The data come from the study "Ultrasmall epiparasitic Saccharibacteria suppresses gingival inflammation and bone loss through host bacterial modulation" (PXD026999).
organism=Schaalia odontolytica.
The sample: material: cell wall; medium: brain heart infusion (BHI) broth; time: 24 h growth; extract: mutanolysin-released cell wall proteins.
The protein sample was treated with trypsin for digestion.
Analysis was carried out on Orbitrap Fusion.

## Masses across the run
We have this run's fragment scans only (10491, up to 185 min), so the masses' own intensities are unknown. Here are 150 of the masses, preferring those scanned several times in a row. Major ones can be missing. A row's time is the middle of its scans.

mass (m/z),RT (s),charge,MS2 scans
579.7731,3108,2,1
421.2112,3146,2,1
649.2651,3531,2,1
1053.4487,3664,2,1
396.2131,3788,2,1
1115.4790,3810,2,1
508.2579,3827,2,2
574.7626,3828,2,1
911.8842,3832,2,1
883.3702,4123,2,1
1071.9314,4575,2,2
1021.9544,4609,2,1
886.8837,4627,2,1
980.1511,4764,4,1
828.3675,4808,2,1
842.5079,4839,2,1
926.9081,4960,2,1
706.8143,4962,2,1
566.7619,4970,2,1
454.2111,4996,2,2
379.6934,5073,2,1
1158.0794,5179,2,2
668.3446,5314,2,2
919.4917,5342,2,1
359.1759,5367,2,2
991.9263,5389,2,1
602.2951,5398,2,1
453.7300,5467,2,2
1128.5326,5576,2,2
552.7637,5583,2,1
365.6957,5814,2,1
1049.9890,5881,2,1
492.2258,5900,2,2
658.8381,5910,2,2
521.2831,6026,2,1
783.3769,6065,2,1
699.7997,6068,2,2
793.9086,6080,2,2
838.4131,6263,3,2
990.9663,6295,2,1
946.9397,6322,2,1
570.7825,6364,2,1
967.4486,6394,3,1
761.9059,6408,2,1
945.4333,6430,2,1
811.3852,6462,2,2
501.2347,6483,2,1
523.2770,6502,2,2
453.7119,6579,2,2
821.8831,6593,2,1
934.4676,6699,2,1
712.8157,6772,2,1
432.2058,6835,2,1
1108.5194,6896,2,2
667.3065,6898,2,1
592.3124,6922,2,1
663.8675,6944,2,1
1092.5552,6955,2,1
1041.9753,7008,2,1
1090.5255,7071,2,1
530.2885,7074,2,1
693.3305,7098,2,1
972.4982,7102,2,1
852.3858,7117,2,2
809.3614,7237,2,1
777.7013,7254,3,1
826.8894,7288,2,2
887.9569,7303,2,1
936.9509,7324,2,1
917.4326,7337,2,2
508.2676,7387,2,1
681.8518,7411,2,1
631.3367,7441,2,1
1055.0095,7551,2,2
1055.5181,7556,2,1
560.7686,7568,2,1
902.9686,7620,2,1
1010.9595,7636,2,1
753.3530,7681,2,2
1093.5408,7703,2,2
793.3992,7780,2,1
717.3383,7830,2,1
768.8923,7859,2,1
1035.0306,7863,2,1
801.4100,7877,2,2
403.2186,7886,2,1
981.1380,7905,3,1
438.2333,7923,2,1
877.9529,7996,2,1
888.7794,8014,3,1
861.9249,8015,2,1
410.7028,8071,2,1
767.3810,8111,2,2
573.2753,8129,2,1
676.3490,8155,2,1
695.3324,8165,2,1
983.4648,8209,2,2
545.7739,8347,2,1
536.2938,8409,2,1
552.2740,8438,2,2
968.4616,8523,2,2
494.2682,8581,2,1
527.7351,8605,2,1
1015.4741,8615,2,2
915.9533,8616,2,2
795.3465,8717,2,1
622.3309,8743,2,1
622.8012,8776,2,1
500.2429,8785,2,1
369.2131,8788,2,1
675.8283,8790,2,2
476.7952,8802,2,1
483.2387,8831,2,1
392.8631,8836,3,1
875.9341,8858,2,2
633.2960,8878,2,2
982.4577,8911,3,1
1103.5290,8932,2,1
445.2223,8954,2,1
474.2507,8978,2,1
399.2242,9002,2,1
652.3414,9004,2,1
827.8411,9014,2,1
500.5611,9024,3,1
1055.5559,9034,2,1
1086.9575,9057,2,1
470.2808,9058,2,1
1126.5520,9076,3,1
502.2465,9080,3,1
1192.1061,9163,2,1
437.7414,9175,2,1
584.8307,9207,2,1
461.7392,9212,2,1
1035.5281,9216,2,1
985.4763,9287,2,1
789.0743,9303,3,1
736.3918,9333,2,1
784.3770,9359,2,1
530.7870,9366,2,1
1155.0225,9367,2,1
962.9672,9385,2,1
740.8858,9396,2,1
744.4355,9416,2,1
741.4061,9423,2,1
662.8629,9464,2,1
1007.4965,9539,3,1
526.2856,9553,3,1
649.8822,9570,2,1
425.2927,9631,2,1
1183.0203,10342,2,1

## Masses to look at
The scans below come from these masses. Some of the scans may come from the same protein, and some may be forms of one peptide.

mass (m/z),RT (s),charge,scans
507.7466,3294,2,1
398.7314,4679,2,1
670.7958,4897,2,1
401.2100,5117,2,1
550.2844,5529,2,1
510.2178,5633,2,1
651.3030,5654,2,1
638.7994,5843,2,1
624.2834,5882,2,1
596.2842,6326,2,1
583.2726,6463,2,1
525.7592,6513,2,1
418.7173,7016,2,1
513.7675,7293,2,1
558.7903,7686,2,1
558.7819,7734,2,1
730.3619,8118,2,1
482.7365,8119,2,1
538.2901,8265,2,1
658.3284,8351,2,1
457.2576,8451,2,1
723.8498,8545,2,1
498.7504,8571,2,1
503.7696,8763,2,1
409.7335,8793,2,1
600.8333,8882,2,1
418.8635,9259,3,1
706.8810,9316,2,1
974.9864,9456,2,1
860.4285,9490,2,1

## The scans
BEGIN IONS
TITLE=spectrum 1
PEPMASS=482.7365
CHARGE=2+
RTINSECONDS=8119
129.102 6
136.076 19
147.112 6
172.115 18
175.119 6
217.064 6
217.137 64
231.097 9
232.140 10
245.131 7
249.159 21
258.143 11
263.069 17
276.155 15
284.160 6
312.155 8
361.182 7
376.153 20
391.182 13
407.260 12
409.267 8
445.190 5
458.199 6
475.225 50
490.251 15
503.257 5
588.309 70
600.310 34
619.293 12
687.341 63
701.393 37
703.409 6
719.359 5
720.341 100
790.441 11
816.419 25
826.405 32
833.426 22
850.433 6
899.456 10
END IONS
Top hit: MITEVDEK
How sure: very strong, 99%
Other candidates: none found
Assignments: y1 = 147.112 | y2 = 276.155 | y3 = 391.182 | y4 = 490.251 | y5 = 619.293 | y6 = 720.341 | y7 = 833.426 | b2 = 245.131 | b4 = 475.225 | y1-H2O = 129.102 | y2-H2O = 258.143 | a2 = 217.137 | int. TEVD = 445.190

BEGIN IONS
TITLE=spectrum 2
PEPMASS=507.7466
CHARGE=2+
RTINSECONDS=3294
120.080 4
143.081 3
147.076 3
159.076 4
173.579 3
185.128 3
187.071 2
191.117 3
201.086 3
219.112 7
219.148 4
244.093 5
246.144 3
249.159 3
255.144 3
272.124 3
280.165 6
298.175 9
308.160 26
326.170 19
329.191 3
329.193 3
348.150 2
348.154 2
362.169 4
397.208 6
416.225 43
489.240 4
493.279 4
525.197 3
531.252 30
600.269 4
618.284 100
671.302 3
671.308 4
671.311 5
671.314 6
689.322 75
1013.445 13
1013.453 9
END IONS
Top hit: [Gln->pyro-Glu]-QTIASDSGPR
How sure: very strong, 99%
Other candidates: none found
Assignments: y3 = 329.193 | y4 = 416.225 | y5 = 531.252 | y6 = 618.284 | y7 = 689.322 | b3 = 326.170 | b4 = 397.208 | y2-NH3 = 255.144 | y6-H2O = 600.269 | y7-H2O = 671.311 | b3-H2O = 308.160 | a3 = 298.175 | int. AS = 159.076 | int. IA = 185.128

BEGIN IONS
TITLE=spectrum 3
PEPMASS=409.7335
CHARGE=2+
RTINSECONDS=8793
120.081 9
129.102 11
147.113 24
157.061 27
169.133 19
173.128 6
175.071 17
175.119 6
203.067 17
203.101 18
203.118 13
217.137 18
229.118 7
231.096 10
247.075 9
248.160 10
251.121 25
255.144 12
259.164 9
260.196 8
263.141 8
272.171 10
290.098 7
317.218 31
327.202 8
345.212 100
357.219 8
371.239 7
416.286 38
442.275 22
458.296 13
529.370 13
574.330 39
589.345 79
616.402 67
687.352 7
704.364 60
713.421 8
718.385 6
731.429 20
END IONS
Top hit: SDSLVGLK
How sure: very strong, 99%
Other candidates: none found
Assignments: y1 = 147.113 | y2 = 260.196 | y3 = 317.218 | y4 = 416.286 | y5 = 529.370 | y6 = 616.402 | y7 = 731.429 | b2 = 203.067 | b3 = 290.098 | y1-H2O = 129.102 | y7-H2O = 713.421 | a2 = 175.071

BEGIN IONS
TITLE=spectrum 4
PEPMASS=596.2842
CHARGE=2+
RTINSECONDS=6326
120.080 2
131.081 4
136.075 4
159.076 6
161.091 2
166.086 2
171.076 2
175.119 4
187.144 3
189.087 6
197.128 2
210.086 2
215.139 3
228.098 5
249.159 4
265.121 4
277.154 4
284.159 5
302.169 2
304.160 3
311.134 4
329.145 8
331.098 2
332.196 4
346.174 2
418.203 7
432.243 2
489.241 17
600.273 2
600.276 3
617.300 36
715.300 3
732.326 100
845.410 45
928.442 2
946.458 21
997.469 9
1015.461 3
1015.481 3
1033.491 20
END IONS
Top hit: ASSTLDQANER
How sure: very strong, 99%
Other candidates: none found
Assignments: y1 = 175.119 | y2 = 304.160 | y3 = 418.203 | y4 = 489.241 | y5 = 617.300 | y6 = 732.326 | y7 = 845.410 | y8 = 946.458 | y9 = 1033.491 | b2 = 159.076 | y5-NH3 = 600.273 | y6-NH3 = 715.300 | y8-H2O = 928.442 | y9-H2O = 1015.481 | b3-H2O = 228.098 | b4-H2O = 329.145 | a2 = 131.081 | int. ST-CO = 161.091 | int. ST-H2O = 171.076 | int. TL-CO = 187.144 | int. ST = 189.087 | int. TL-H2O = 197.128 | int. TL = 215.139 | int. STL-H2O = 284.159 | int. STL = 302.169

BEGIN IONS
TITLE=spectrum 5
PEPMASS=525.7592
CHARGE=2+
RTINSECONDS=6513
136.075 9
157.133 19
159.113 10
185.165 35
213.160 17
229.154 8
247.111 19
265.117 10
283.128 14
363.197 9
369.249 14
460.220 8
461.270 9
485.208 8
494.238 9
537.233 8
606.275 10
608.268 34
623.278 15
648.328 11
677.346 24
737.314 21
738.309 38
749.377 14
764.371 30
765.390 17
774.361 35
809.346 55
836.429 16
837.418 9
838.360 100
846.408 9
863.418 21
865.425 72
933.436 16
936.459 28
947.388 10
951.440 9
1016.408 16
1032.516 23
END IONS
Top hit: VLTEAAM[Oxidation]N[Deamidated]GK
How sure: strong, 90%
Other candidates: none found
Assignments: y5 = 537.233 | y6 = 608.268 | y7 = 737.314 | y8 = 838.360 | y9 = 951.440 | b2 = 213.160 | y8-CH4SO = 774.361 | y9-H2O = 933.436 | a2 = 185.165

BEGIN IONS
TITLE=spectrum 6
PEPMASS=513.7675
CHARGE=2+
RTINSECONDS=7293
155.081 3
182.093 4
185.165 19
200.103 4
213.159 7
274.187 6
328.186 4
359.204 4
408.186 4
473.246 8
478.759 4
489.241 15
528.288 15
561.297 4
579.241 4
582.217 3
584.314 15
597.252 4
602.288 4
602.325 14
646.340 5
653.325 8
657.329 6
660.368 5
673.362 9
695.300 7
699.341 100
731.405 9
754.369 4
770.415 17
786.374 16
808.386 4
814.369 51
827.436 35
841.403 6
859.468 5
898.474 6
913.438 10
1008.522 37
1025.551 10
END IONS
Top hit: IVDPENPSR
How sure: strong, 90%
Other candidates: none found
Assignments: y3 = 359.204 | y4 = 473.246 | y5 = 602.288 | y6 = 699.341 | y7 = 814.369 | y8 = 913.438 | b2 = 213.159 | b3 = 328.186 | a2 = 185.165

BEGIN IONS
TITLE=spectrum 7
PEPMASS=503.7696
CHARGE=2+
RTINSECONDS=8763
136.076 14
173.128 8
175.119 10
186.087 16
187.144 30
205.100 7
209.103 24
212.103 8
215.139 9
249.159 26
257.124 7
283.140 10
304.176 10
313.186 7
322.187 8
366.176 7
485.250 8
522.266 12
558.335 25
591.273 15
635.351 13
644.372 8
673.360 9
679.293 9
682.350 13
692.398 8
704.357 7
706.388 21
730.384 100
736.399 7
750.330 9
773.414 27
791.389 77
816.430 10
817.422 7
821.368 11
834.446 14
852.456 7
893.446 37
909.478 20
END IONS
Top hit: PGGLTATAYR
How sure: strong, 85%
Other candidates: none found
Assignments: y1 = 175.119 | y6 = 682.350 | y8 = 852.456 | y9 = 909.478 | b3 = 212.103 | y8-H2O = 834.446 | Y immonium = 136.076

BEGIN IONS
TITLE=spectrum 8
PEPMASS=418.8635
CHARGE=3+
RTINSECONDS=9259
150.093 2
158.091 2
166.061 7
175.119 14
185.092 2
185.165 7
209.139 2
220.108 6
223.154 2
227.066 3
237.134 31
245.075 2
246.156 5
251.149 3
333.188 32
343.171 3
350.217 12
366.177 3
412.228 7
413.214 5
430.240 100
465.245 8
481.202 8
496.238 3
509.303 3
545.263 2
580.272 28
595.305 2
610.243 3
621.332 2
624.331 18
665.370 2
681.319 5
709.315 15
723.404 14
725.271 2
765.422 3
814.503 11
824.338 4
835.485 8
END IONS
Top hit: VHIDDEDPSAR as its M+1 isotope
How sure: very strong, 99%
Other candidates: none found
Assignments: y1 = 175.119 | y2 = 246.156 | y3 = 333.188 | y4 = 430.240 | y5 = 545.263 | b2 = 237.134 | b3 = 350.217 | b4 = 465.245 | b5 = 580.272 | b6 = 709.315 | b7 = 824.338 | y1-NH3 = 158.091 | y4-H2O = 412.228 | y4-NH3 = 413.214 | a2 = 209.139 | a6 = 681.319 | int. PS = 185.092 | int. HI-CO = 223.154 | int. DE-H2O = 227.066 | int. DE = 245.075 | int. HI = 251.149 | int. HID = 366.177 | int. HIDD = 481.202

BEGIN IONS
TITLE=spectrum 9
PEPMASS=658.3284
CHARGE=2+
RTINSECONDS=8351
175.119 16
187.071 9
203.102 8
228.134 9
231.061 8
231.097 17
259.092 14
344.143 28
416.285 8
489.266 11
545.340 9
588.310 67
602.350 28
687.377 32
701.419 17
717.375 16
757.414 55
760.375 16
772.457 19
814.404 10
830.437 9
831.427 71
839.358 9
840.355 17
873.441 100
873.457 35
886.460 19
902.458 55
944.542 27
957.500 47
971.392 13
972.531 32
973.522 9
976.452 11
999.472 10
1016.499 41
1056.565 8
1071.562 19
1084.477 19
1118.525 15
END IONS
Top hit: ADLNANDIEAAAK
How sure: very strong, 99%
Other candidates: none found
Assignments: y5 = 489.266 | y6 = 602.350 | y7 = 717.375 | y8 = 831.427 | y9 = 902.458 | y10 = 1016.499 | b2 = 187.071 | y10-NH3 = 999.472

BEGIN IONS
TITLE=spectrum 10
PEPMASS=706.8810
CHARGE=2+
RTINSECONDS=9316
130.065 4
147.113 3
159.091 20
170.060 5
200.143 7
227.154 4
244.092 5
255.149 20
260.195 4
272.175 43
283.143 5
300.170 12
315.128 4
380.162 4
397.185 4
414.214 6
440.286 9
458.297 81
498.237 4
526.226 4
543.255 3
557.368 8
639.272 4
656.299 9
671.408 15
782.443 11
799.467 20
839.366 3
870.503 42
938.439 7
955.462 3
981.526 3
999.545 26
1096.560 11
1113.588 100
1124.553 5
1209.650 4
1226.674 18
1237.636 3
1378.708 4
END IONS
Top hit: WLNEAQNVPTLK
How sure: very strong, 99%
Other candidates: none found
Assignments: y1 = 147.113 | y2 = 260.195 | y4 = 458.297 | y5 = 557.368 | y6 = 671.408 | y7 = 799.467 | y8 = 870.503 | y9 = 999.545 | y10 = 1113.588 | y11 = 1226.674 | b2 = 300.170 | b3 = 414.214 | b4 = 543.255 | b8 = 955.462 | y4-H2O = 440.286 | y7-NH3 = 782.443 | y9-H2O = 981.526 | y10-NH3 = 1096.560 | y11-NH3 = 1209.650 | b3-NH3 = 397.185 | b4-NH3 = 526.226 | b7-NH3 = 839.366 | b8-NH3 = 938.439 | a2 = 272.175 | int. NE = 244.092 | int. NEA = 315.128 | W immonium = 159.091

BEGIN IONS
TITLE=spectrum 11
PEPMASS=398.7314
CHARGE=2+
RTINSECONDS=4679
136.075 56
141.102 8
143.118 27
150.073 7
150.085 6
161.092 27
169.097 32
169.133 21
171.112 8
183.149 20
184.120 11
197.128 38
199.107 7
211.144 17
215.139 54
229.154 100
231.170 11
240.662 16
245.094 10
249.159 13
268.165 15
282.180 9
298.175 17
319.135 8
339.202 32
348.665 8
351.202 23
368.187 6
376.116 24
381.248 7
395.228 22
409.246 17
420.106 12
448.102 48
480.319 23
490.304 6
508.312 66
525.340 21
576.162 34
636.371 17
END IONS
Top hit: VPTPIQAA
How sure: strong, 95%
Other candidates: none found
Assignments: y2 = 161.092 | b2 = 197.128 | b3 = 298.175 | b4 = 395.228 | b5 = 508.312 | b6 = 636.371 | b5-H2O = 490.304 | a2 = 169.133 | a5 = 480.319 | int. PIQ = 339.202 | int. PTPI = 409.246

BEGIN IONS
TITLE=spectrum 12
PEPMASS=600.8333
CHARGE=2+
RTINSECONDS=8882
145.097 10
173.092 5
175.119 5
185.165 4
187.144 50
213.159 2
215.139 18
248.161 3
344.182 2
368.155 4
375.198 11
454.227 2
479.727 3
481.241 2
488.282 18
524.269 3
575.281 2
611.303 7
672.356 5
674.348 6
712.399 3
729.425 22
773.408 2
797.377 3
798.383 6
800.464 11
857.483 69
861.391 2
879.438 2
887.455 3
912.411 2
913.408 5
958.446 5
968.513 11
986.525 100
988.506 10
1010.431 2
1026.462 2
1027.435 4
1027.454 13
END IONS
Top hit: TLEGAQIIAER
How sure: very strong, 99%
Other candidates: none found
Assignments: y1 = 175.119 | y3 = 375.198 | y4 = 488.282 | y6 = 729.425 | y7 = 800.464 | y8 = 857.483 | y9 = 986.525 | b2 = 215.139 | b3 = 344.182 | y6-NH3 = 712.399 | y9-H2O = 968.513 | b5-H2O = 454.227 | a2 = 187.144

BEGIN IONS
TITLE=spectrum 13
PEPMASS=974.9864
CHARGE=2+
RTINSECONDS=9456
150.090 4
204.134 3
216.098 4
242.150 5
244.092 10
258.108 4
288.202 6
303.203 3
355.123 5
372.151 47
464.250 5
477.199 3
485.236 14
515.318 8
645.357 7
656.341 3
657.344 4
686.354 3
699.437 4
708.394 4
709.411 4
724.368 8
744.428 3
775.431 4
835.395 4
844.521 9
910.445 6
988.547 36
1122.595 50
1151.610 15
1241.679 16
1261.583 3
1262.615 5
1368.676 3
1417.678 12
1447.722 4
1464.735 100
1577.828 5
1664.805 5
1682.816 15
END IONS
Top hit: NEQLPTDYPFVNEVVGK
How sure: very strong, 99%
Other candidates: none found
Assignments: y2 = 204.134 | y3 = 303.203 | y6 = 645.357 | y7 = 744.428 | y9 = 988.547 | y10 = 1151.610 | y13 = 1464.735 | y14 = 1577.828 | b2 = 244.092 | b3 = 372.151 | b4 = 485.236 | y13-NH3 = 1447.722 | b3-NH3 = 355.123 | a2 = 216.098 | int. QL = 242.150 | int. EQ = 258.108 | int. PTDY = 477.199 | int. PFVNEV = 686.354

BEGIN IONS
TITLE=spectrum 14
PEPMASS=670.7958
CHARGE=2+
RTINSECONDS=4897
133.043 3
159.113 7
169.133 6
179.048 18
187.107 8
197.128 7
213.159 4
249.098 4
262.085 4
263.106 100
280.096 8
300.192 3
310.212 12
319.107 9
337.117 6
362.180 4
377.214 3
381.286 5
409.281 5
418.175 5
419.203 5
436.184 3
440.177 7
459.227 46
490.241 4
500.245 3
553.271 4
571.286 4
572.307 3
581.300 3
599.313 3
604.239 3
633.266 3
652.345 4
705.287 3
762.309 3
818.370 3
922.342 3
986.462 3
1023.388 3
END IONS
Top hit: SVLTC[Carbamidomethyl]ESQVGTC[Carbamidomethyl]
How sure: very strong, 99%
Other candidates: none found
Assignments: y1 = 179.048 | y2 = 280.096 | y3 = 337.117 | y4 = 436.184 | b2 = 187.107 | b3 = 300.192 | y2-H2O = 262.085 | y3-H2O = 319.107 | y4-H2O = 418.175 | y6-H2O = 633.266 | y7-H2O = 762.309 | y8-H2O = 922.342 | y9-H2O = 1023.388 | b9-H2O = 986.462 | a2 = 159.113 | C(cam) immonium = 133.043

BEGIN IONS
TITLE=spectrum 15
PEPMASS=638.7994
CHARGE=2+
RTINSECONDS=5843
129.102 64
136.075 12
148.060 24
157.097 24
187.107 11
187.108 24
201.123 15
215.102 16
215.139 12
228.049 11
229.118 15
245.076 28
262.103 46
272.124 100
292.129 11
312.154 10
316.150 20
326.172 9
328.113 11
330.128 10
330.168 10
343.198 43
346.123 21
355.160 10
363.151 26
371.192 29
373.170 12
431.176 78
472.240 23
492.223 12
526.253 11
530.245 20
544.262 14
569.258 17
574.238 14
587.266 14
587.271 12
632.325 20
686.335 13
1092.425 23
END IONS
Top hit: GVDVTDVDLTNE
How sure: very strong, 99%
Other candidates: none found
Assignments: y1 = 148.060 | y2 = 262.103 | y3 = 363.151 | b2 = 157.097 | b3 = 272.124 | b4 = 371.192 | b5 = 472.240 | b6 = 587.266 | b7 = 686.335 | y2-NH3 = 245.076 | y3-NH3 = 346.123 | y5-NH3 = 574.238 | b6-H2O = 569.258 | a2 = 129.102 | a4 = 343.198 | int. VD-CO = 187.108 | int. VT = 201.123 | int. VD = 215.102 | int. LT = 215.139 | int. DL = 229.118 | int. DLT-H2O = 312.154 | int. DVT = 316.150 | int. DVD = 330.128 | int. DLT = 330.168 | int. DVTD = 431.176

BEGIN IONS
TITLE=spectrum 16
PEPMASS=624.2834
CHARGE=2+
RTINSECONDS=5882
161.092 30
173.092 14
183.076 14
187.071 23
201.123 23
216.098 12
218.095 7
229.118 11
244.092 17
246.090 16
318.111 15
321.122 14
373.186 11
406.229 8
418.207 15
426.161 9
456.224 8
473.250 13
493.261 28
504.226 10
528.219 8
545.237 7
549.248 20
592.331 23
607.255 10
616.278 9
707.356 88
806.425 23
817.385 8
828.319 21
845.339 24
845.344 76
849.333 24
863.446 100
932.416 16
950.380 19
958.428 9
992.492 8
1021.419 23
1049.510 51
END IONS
Top hit: MADLNANDIEAA
How sure: very strong, 99%
Other candidates: none found
Assignments: y2 = 161.092 | b3 = 318.111 | b5 = 545.237 | b6 = 616.278 | b8 = 845.344 | b9 = 958.428 | b8-NH3 = 828.319

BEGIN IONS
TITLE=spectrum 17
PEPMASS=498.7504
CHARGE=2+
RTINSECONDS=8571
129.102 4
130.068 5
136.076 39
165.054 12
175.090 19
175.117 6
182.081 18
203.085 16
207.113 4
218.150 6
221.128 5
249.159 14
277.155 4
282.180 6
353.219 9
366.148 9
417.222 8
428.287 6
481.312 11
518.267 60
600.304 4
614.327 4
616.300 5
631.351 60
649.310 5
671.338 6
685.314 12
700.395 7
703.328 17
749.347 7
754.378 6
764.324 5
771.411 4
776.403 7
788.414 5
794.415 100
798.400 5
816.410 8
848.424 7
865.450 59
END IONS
Top hit: MAYLTQNR
How sure: very strong, 99%
Other candidates: none found
Assignments: y1 = 175.117 | y3 = 417.222 | y4 = 518.267 | y5 = 631.351 | y6 = 794.415 | y7 = 865.450 | b2 = 203.085 | b3 = 366.148 | y5-NH3 = 614.327 | y6-H2O = 776.403 | y7-NH3 = 848.424 | a2 = 175.090 | int. YL-CO = 249.159 | int. YL = 277.155 | Y immonium = 136.076

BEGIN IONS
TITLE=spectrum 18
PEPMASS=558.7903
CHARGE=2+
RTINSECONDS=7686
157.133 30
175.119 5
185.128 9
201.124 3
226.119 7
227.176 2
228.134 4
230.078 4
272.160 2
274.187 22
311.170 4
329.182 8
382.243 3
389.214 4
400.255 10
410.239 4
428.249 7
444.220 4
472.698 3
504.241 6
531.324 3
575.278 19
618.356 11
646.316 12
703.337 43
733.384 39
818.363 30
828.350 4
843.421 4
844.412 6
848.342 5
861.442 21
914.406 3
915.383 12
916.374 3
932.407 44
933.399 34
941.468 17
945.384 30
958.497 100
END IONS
Top hit: SAPQDSGLSVR
How sure: strong, 90%
Other candidates: none found
Assignments: y1 = 175.119 | y2 = 274.187 | y5 = 531.324 | y6 = 618.356 | y7 = 733.384 | y8 = 861.442 | y9 = 958.497 | y8-NH3 = 844.412 | y9-NH3 = 941.468 | a3 = 228.134

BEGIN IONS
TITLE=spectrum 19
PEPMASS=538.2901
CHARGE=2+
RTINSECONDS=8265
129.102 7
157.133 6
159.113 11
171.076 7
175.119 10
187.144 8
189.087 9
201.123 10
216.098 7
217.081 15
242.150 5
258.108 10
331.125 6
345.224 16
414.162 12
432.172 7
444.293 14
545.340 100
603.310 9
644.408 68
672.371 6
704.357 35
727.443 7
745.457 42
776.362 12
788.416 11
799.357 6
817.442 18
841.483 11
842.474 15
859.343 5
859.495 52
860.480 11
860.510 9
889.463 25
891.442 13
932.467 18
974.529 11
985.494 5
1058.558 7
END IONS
Top hit: TDNTVTVGLR
How sure: very strong, 99%
Other candidates: none found
Assignments: y1 = 175.119 | y3 = 345.224 | y4 = 444.293 | y5 = 545.340 | y6 = 644.408 | y7 = 745.457 | y8 = 859.495 | y9 = 974.529 | b2 = 217.081 | b3 = 331.125 | b4 = 432.172 | y7-H2O = 727.443 | y8-H2O = 841.483 | y8-NH3 = 842.474 | b4-H2O = 414.162 | a2 = 189.087 | int. TV = 201.123 | int. NT = 216.098

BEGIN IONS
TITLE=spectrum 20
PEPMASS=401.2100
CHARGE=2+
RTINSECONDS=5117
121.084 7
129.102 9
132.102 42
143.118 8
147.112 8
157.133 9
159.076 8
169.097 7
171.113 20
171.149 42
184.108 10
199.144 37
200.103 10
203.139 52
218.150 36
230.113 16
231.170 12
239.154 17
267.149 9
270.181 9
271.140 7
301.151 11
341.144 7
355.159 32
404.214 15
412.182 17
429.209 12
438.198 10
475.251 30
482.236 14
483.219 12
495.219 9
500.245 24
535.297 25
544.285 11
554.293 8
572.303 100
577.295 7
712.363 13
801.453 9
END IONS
Top hit: AGTPAADAK
How sure: very strong, 99%
Other candidates: none found
Assignments: y1 = 147.112 | y2 = 218.150 | y4 = 404.214 | y5 = 475.251 | y6 = 572.303 | b3 = 230.113 | y1-H2O = 129.102 | y6-H2O = 554.293 | y8-H2O = 712.363 | int. PAAD = 355.159

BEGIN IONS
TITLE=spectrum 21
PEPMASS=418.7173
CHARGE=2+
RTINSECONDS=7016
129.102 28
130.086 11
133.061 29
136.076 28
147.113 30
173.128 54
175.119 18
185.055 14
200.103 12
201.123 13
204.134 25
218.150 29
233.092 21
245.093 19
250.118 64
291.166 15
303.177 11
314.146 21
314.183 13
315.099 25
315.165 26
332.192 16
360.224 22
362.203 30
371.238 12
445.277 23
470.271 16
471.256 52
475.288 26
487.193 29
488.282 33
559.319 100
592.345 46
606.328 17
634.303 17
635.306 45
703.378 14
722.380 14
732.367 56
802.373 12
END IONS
Top hit: NYAQNVK
How sure: very strong, 99%
Other candidates: none found
Assignments: y1 = 147.113 | y3 = 360.224 | y4 = 488.282 | y5 = 559.319 | y6 = 722.380 | y1-H2O = 129.102 | y1-NH3 = 130.086 | y4-H2O = 470.271 | y4-NH3 = 471.256 | a2 = 250.118 | int. AQN = 314.146 | Y immonium = 136.076

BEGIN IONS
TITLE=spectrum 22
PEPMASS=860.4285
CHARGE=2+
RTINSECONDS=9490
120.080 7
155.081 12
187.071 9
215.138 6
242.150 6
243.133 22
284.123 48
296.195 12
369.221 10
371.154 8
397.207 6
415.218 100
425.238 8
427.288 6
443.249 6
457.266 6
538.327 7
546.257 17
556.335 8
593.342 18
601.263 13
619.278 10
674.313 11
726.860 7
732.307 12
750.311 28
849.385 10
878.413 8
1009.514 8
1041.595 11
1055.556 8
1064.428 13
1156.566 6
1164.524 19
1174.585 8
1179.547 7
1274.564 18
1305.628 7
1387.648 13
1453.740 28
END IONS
Top hit: VTILEPGDTTFMPGEL
How sure: strong, 90%
Other candidates: none found
Assignments: y4 = 415.218 | y5 = 546.257 | y11 = 1164.524 | b4 = 427.288 | b5 = 556.335 | b11 = 1174.585 | b12 = 1305.628 | y2-H2O = 243.133 | y4-H2O = 397.207 | b3-H2O = 296.195 | b5-H2O = 538.327 | b10-H2O = 1009.514 | b11-H2O = 1156.566 | int. PG = 155.081 | int. GE = 187.071 | int. TI = 215.138 | int. EPG = 284.123 | int. PGDT = 371.154 | int. TILE = 457.266 | F immonium = 120.080

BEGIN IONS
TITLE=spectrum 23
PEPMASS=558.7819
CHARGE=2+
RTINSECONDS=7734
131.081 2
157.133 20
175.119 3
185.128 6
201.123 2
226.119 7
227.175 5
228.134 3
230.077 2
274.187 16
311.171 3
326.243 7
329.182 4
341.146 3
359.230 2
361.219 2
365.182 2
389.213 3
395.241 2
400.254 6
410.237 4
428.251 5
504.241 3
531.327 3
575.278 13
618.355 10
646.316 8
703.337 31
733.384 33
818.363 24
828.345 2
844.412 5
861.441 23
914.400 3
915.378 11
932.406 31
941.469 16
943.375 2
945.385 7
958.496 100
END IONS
Same precursor as scan 18. Recurring here: that scan's y1, y2, y5, y6, y7, y8 and y9.
Top hit: SAPQDSGLSVR
How sure: strong, 90%
Other candidates: none found
Assignments: y1 = 175.119 | y2 = 274.187 | y3 = 361.219 | y5 = 531.327 | y6 = 618.355 | y7 = 733.384 | y8 = 861.441 | y9 = 958.496 | y8-NH3 = 844.412 | y9-NH3 = 941.469 | a2 = 131.081 | a3 = 228.134 | int. LS = 201.123 | int. PQ = 226.119 | int. PQD = 341.146

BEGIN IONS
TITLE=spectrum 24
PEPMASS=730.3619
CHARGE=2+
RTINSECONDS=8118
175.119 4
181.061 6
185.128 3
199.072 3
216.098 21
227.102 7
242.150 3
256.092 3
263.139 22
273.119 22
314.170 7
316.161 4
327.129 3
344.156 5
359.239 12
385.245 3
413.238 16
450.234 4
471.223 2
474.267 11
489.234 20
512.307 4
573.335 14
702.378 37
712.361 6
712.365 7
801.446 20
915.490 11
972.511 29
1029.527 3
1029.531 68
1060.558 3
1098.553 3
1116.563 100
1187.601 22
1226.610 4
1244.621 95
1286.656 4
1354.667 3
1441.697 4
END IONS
Top hit: SQGASGGNVEVDALR
How sure: very strong, 99%
Other candidates: none found
Assignments: y1 = 175.119 | y3 = 359.239 | y4 = 474.267 | y5 = 573.335 | y6 = 702.378 | y7 = 801.446 | y8 = 915.490 | y9 = 972.511 | y10 = 1029.531 | y11 = 1116.563 | y12 = 1187.601 | y13 = 1244.621 | b2 = 216.098 | b3 = 273.119 | b4 = 344.156 | y11-H2O = 1098.553 | y13-H2O = 1226.610 | y14-H2O = 1354.667 | b2-NH3 = 199.072 | b3-NH3 = 256.092 | b4-NH3 = 327.129 | a4 = 316.161 | int. AL = 185.128

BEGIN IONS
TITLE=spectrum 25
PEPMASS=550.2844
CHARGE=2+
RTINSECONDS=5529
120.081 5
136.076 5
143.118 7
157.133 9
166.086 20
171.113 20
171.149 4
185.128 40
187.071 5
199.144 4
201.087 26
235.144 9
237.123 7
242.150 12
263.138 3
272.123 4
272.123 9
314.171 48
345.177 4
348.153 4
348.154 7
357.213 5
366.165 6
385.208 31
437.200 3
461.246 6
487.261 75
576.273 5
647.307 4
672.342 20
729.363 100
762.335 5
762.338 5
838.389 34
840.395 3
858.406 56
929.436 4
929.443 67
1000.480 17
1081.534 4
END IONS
Top hit: VAAEGGQPASGR
How sure: strong, 90%
Other candidates: none found
Assignments: y5 = 487.261 | y7 = 672.342 | y8 = 729.363 | y9 = 858.406 | y10 = 929.443 | y11 = 1000.480 | b2 = 171.113 | b3 = 242.150 | y9-H2O = 840.395 | a2 = 143.118 | int. EG = 187.071 | int. AE = 201.087 | int. AAE = 272.123

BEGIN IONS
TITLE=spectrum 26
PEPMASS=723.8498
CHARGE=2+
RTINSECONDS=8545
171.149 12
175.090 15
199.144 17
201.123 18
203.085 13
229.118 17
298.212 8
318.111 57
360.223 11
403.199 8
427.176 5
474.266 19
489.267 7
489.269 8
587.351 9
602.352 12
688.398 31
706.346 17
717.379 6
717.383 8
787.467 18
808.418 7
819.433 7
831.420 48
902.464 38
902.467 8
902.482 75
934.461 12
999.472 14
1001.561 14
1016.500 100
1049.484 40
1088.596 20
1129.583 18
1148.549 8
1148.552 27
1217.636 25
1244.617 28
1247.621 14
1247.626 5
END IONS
Relative to scan 9, the neutral mass is about 131.04 Da heavier. The peaks in common include that scan's y5, y6, y7, y8, y9 and y10. Shifted by that mass: that scan's b2 to 318.111 (b3 here).
Top hit: MADLNANDIEAAAK
How sure: very strong, 99%
Other candidates: none found
Assignments: y4 = 360.223 | y5 = 489.267 | y6 = 602.352 | y7 = 717.379 | y8 = 831.420 | y9 = 902.464 | y10 = 1016.500 | y11 = 1129.583 | y12 = 1244.617 | b2 = 203.085 | b3 = 318.111 | y2-NH3 = 201.123 | y10-NH3 = 999.472 | a2 = 175.090 | int. DL = 229.118

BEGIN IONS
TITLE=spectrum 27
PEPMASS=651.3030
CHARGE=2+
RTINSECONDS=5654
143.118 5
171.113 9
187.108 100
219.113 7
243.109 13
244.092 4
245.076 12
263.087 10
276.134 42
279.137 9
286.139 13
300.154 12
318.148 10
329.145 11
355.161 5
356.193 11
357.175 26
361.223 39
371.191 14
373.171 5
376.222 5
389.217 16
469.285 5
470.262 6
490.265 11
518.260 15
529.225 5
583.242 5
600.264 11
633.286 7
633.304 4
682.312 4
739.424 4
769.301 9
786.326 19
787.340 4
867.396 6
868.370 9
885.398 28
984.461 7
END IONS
Top hit: DAVNEAGEVVMPA
How sure: very strong, 99%
Other candidates: none found
Assignments: y2 = 187.108 | y3 = 318.148 | b3 = 286.139 | b5 = 529.225 | b6 = 600.264 | b8 = 786.326 | b9 = 885.398 | b10 = 984.461 | b8-NH3 = 769.301 | b9-NH3 = 868.370 | int. AV-CO = 143.118 | int. AV = 171.113 | int. NE = 244.092 | int. AGEV = 357.175

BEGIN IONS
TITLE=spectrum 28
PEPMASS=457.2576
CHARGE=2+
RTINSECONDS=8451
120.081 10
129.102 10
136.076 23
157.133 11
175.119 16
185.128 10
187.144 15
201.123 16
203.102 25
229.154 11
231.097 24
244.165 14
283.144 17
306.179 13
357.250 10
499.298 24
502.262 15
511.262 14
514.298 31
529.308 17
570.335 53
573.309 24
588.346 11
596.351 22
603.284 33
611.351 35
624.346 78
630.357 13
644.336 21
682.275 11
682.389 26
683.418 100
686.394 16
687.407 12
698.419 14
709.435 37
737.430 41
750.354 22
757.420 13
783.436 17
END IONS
Top hit: TELALNPR
How sure: strong, 95%
Other candidates: none found
Assignments: y1 = 175.119 | y4 = 499.298 | y5 = 570.335 | y6 = 683.418 | b2 = 231.097 | a2 = 203.102

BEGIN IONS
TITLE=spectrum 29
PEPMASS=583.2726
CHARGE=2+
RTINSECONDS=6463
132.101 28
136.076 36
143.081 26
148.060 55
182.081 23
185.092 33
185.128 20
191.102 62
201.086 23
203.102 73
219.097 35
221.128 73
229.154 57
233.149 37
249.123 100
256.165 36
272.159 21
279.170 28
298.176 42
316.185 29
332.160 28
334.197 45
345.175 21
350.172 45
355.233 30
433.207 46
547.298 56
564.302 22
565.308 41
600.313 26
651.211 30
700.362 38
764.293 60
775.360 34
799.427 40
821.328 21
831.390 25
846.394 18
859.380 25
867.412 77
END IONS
Top hit: not identified

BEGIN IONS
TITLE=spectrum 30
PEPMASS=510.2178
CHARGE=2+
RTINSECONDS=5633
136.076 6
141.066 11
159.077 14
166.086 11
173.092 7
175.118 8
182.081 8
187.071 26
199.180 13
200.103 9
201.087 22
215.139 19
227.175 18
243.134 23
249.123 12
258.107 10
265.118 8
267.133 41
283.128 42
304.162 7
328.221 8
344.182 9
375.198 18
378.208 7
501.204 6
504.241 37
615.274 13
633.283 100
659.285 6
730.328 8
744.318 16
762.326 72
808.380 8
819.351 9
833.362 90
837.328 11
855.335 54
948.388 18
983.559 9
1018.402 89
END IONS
Top hit: ADAEEEAER
How sure: very strong, 99%
Other candidates: none found
Assignments: y1 = 175.118 | y2 = 304.162 | y3 = 375.198 | y4 = 504.241 | y5 = 633.283 | y6 = 762.326 | y7 = 833.362 | y8 = 948.388 | b2 = 187.071 | b3 = 258.107 | y5-H2O = 615.274 | y6-H2O = 744.318 | a2 = 159.077 | int. AE-CO = 173.092 | int. AE = 201.087

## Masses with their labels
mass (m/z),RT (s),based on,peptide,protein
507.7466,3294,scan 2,[Gln->pyro-Glu]-QTIASDSGPR,rpoC
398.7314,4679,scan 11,VPTPIQAA,RNA helicase (A0A0V8RR04)
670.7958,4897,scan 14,SVLTC[Carbamidomethyl]ESQVGTC[Carbamidomethyl],rpoC
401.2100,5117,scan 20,AGTPAADAK,ABC transporter substrate-binding protein (A0A0V8RZ96)
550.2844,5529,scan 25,VAAEGGQPASGR,rpoC
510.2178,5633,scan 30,ADAEEEAER,ATPase (A0A2I1I061)
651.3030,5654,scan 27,DAVNEAGEVVMPA,rpoC
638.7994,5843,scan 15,GVDVTDVDLTNE,ATPase (A0A2I1I061)
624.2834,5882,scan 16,MADLNANDIEAA,rplK
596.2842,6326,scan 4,ASSTLDQANER,ATPase (A0A2I1I061)
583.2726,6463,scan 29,no label,-
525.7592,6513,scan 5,VLTEAAM[Oxidation]N[Deamidated]GK,rpoC
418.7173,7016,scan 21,NYAQNVK,rpoC
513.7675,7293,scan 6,IVDPENPSR,Long-chain fatty acid--CoA ligase (A0A0V8RRI6)
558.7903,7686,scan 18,SAPQDSGLSVR,ileS
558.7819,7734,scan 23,SAPQDSGLSVR,ileS
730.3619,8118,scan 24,SQGASGGNVEVDALR,glyA
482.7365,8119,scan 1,MITEVDEK,rpoC
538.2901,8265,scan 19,TDNTVTVGLR,ileS
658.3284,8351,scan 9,ADLNANDIEAAAK,rplK
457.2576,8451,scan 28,TELALNPR,ileS
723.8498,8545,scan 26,MADLNANDIEAAAK,rplK
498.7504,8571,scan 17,MAYLTQNR,rpoC
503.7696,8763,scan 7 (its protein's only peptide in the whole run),PGGLTATAYR,rplM (rests on one peptide)
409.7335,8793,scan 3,SDSLVGLK,rpoC
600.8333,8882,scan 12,TLEGAQIIAER,glyA
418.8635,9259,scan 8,VHIDDEDPSAR as its M+1 isotope,rpoC
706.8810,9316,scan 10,WLNEAQNVPTLK,ABC transporter substrate-binding protein (A0A0V8RZ96)
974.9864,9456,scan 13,NEQLPTDYPFVNEVVGK,rpoC
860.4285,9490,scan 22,VTILEPGDTTFMPGEL,rpoC

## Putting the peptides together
- Scans 1, 2, 3, 5, 8, 13, 14, 17, 21, 22, 25 and 27: 12 peptides of DNA-directed RNA polymerase subunit beta' (rpoC, A0A0V8RY84). These scans cover residues 135-142, 279-288, 464-470, 676-692, 930-942, 966-977, 1057-1067, 1158-1173, 1177-1184, 1186-1197 and 1225-1242 of its 1306 residues.
- Scans 4, 15 and 30: 3 peptides of ATPase (CYJ22_05495, A0A2I1I061). These scans cover residues 110-120, 126-134 and 234-245 of its 245 residues.
- Scans 9, 16 and 26: 3 peptides of Large ribosomal subunit protein uL11 (rplK, A0A0V8S069). These scans cover residues 115-128 of its 143 residues.
- Scans 10 and 20: 2 peptides of ABC transporter substrate-binding protein (APY09_02955, A0A0V8RZ96). These scans cover residues 146-154 and 276-287 of its 287 residues.
- Scans 12 and 24: 2 peptides of Serine hydroxymethyltransferase (glyA, A0A0V8RXU4). These scans cover residues 292-302 and 397-411 of its 427 residues.
- Scans 18, 19, 23 and 28: 3 peptides of Isoleucine--tRNA ligase (ileS, A0A0V8RRC0). These scans cover residues 222-231 and 919-937 of its 1091 residues.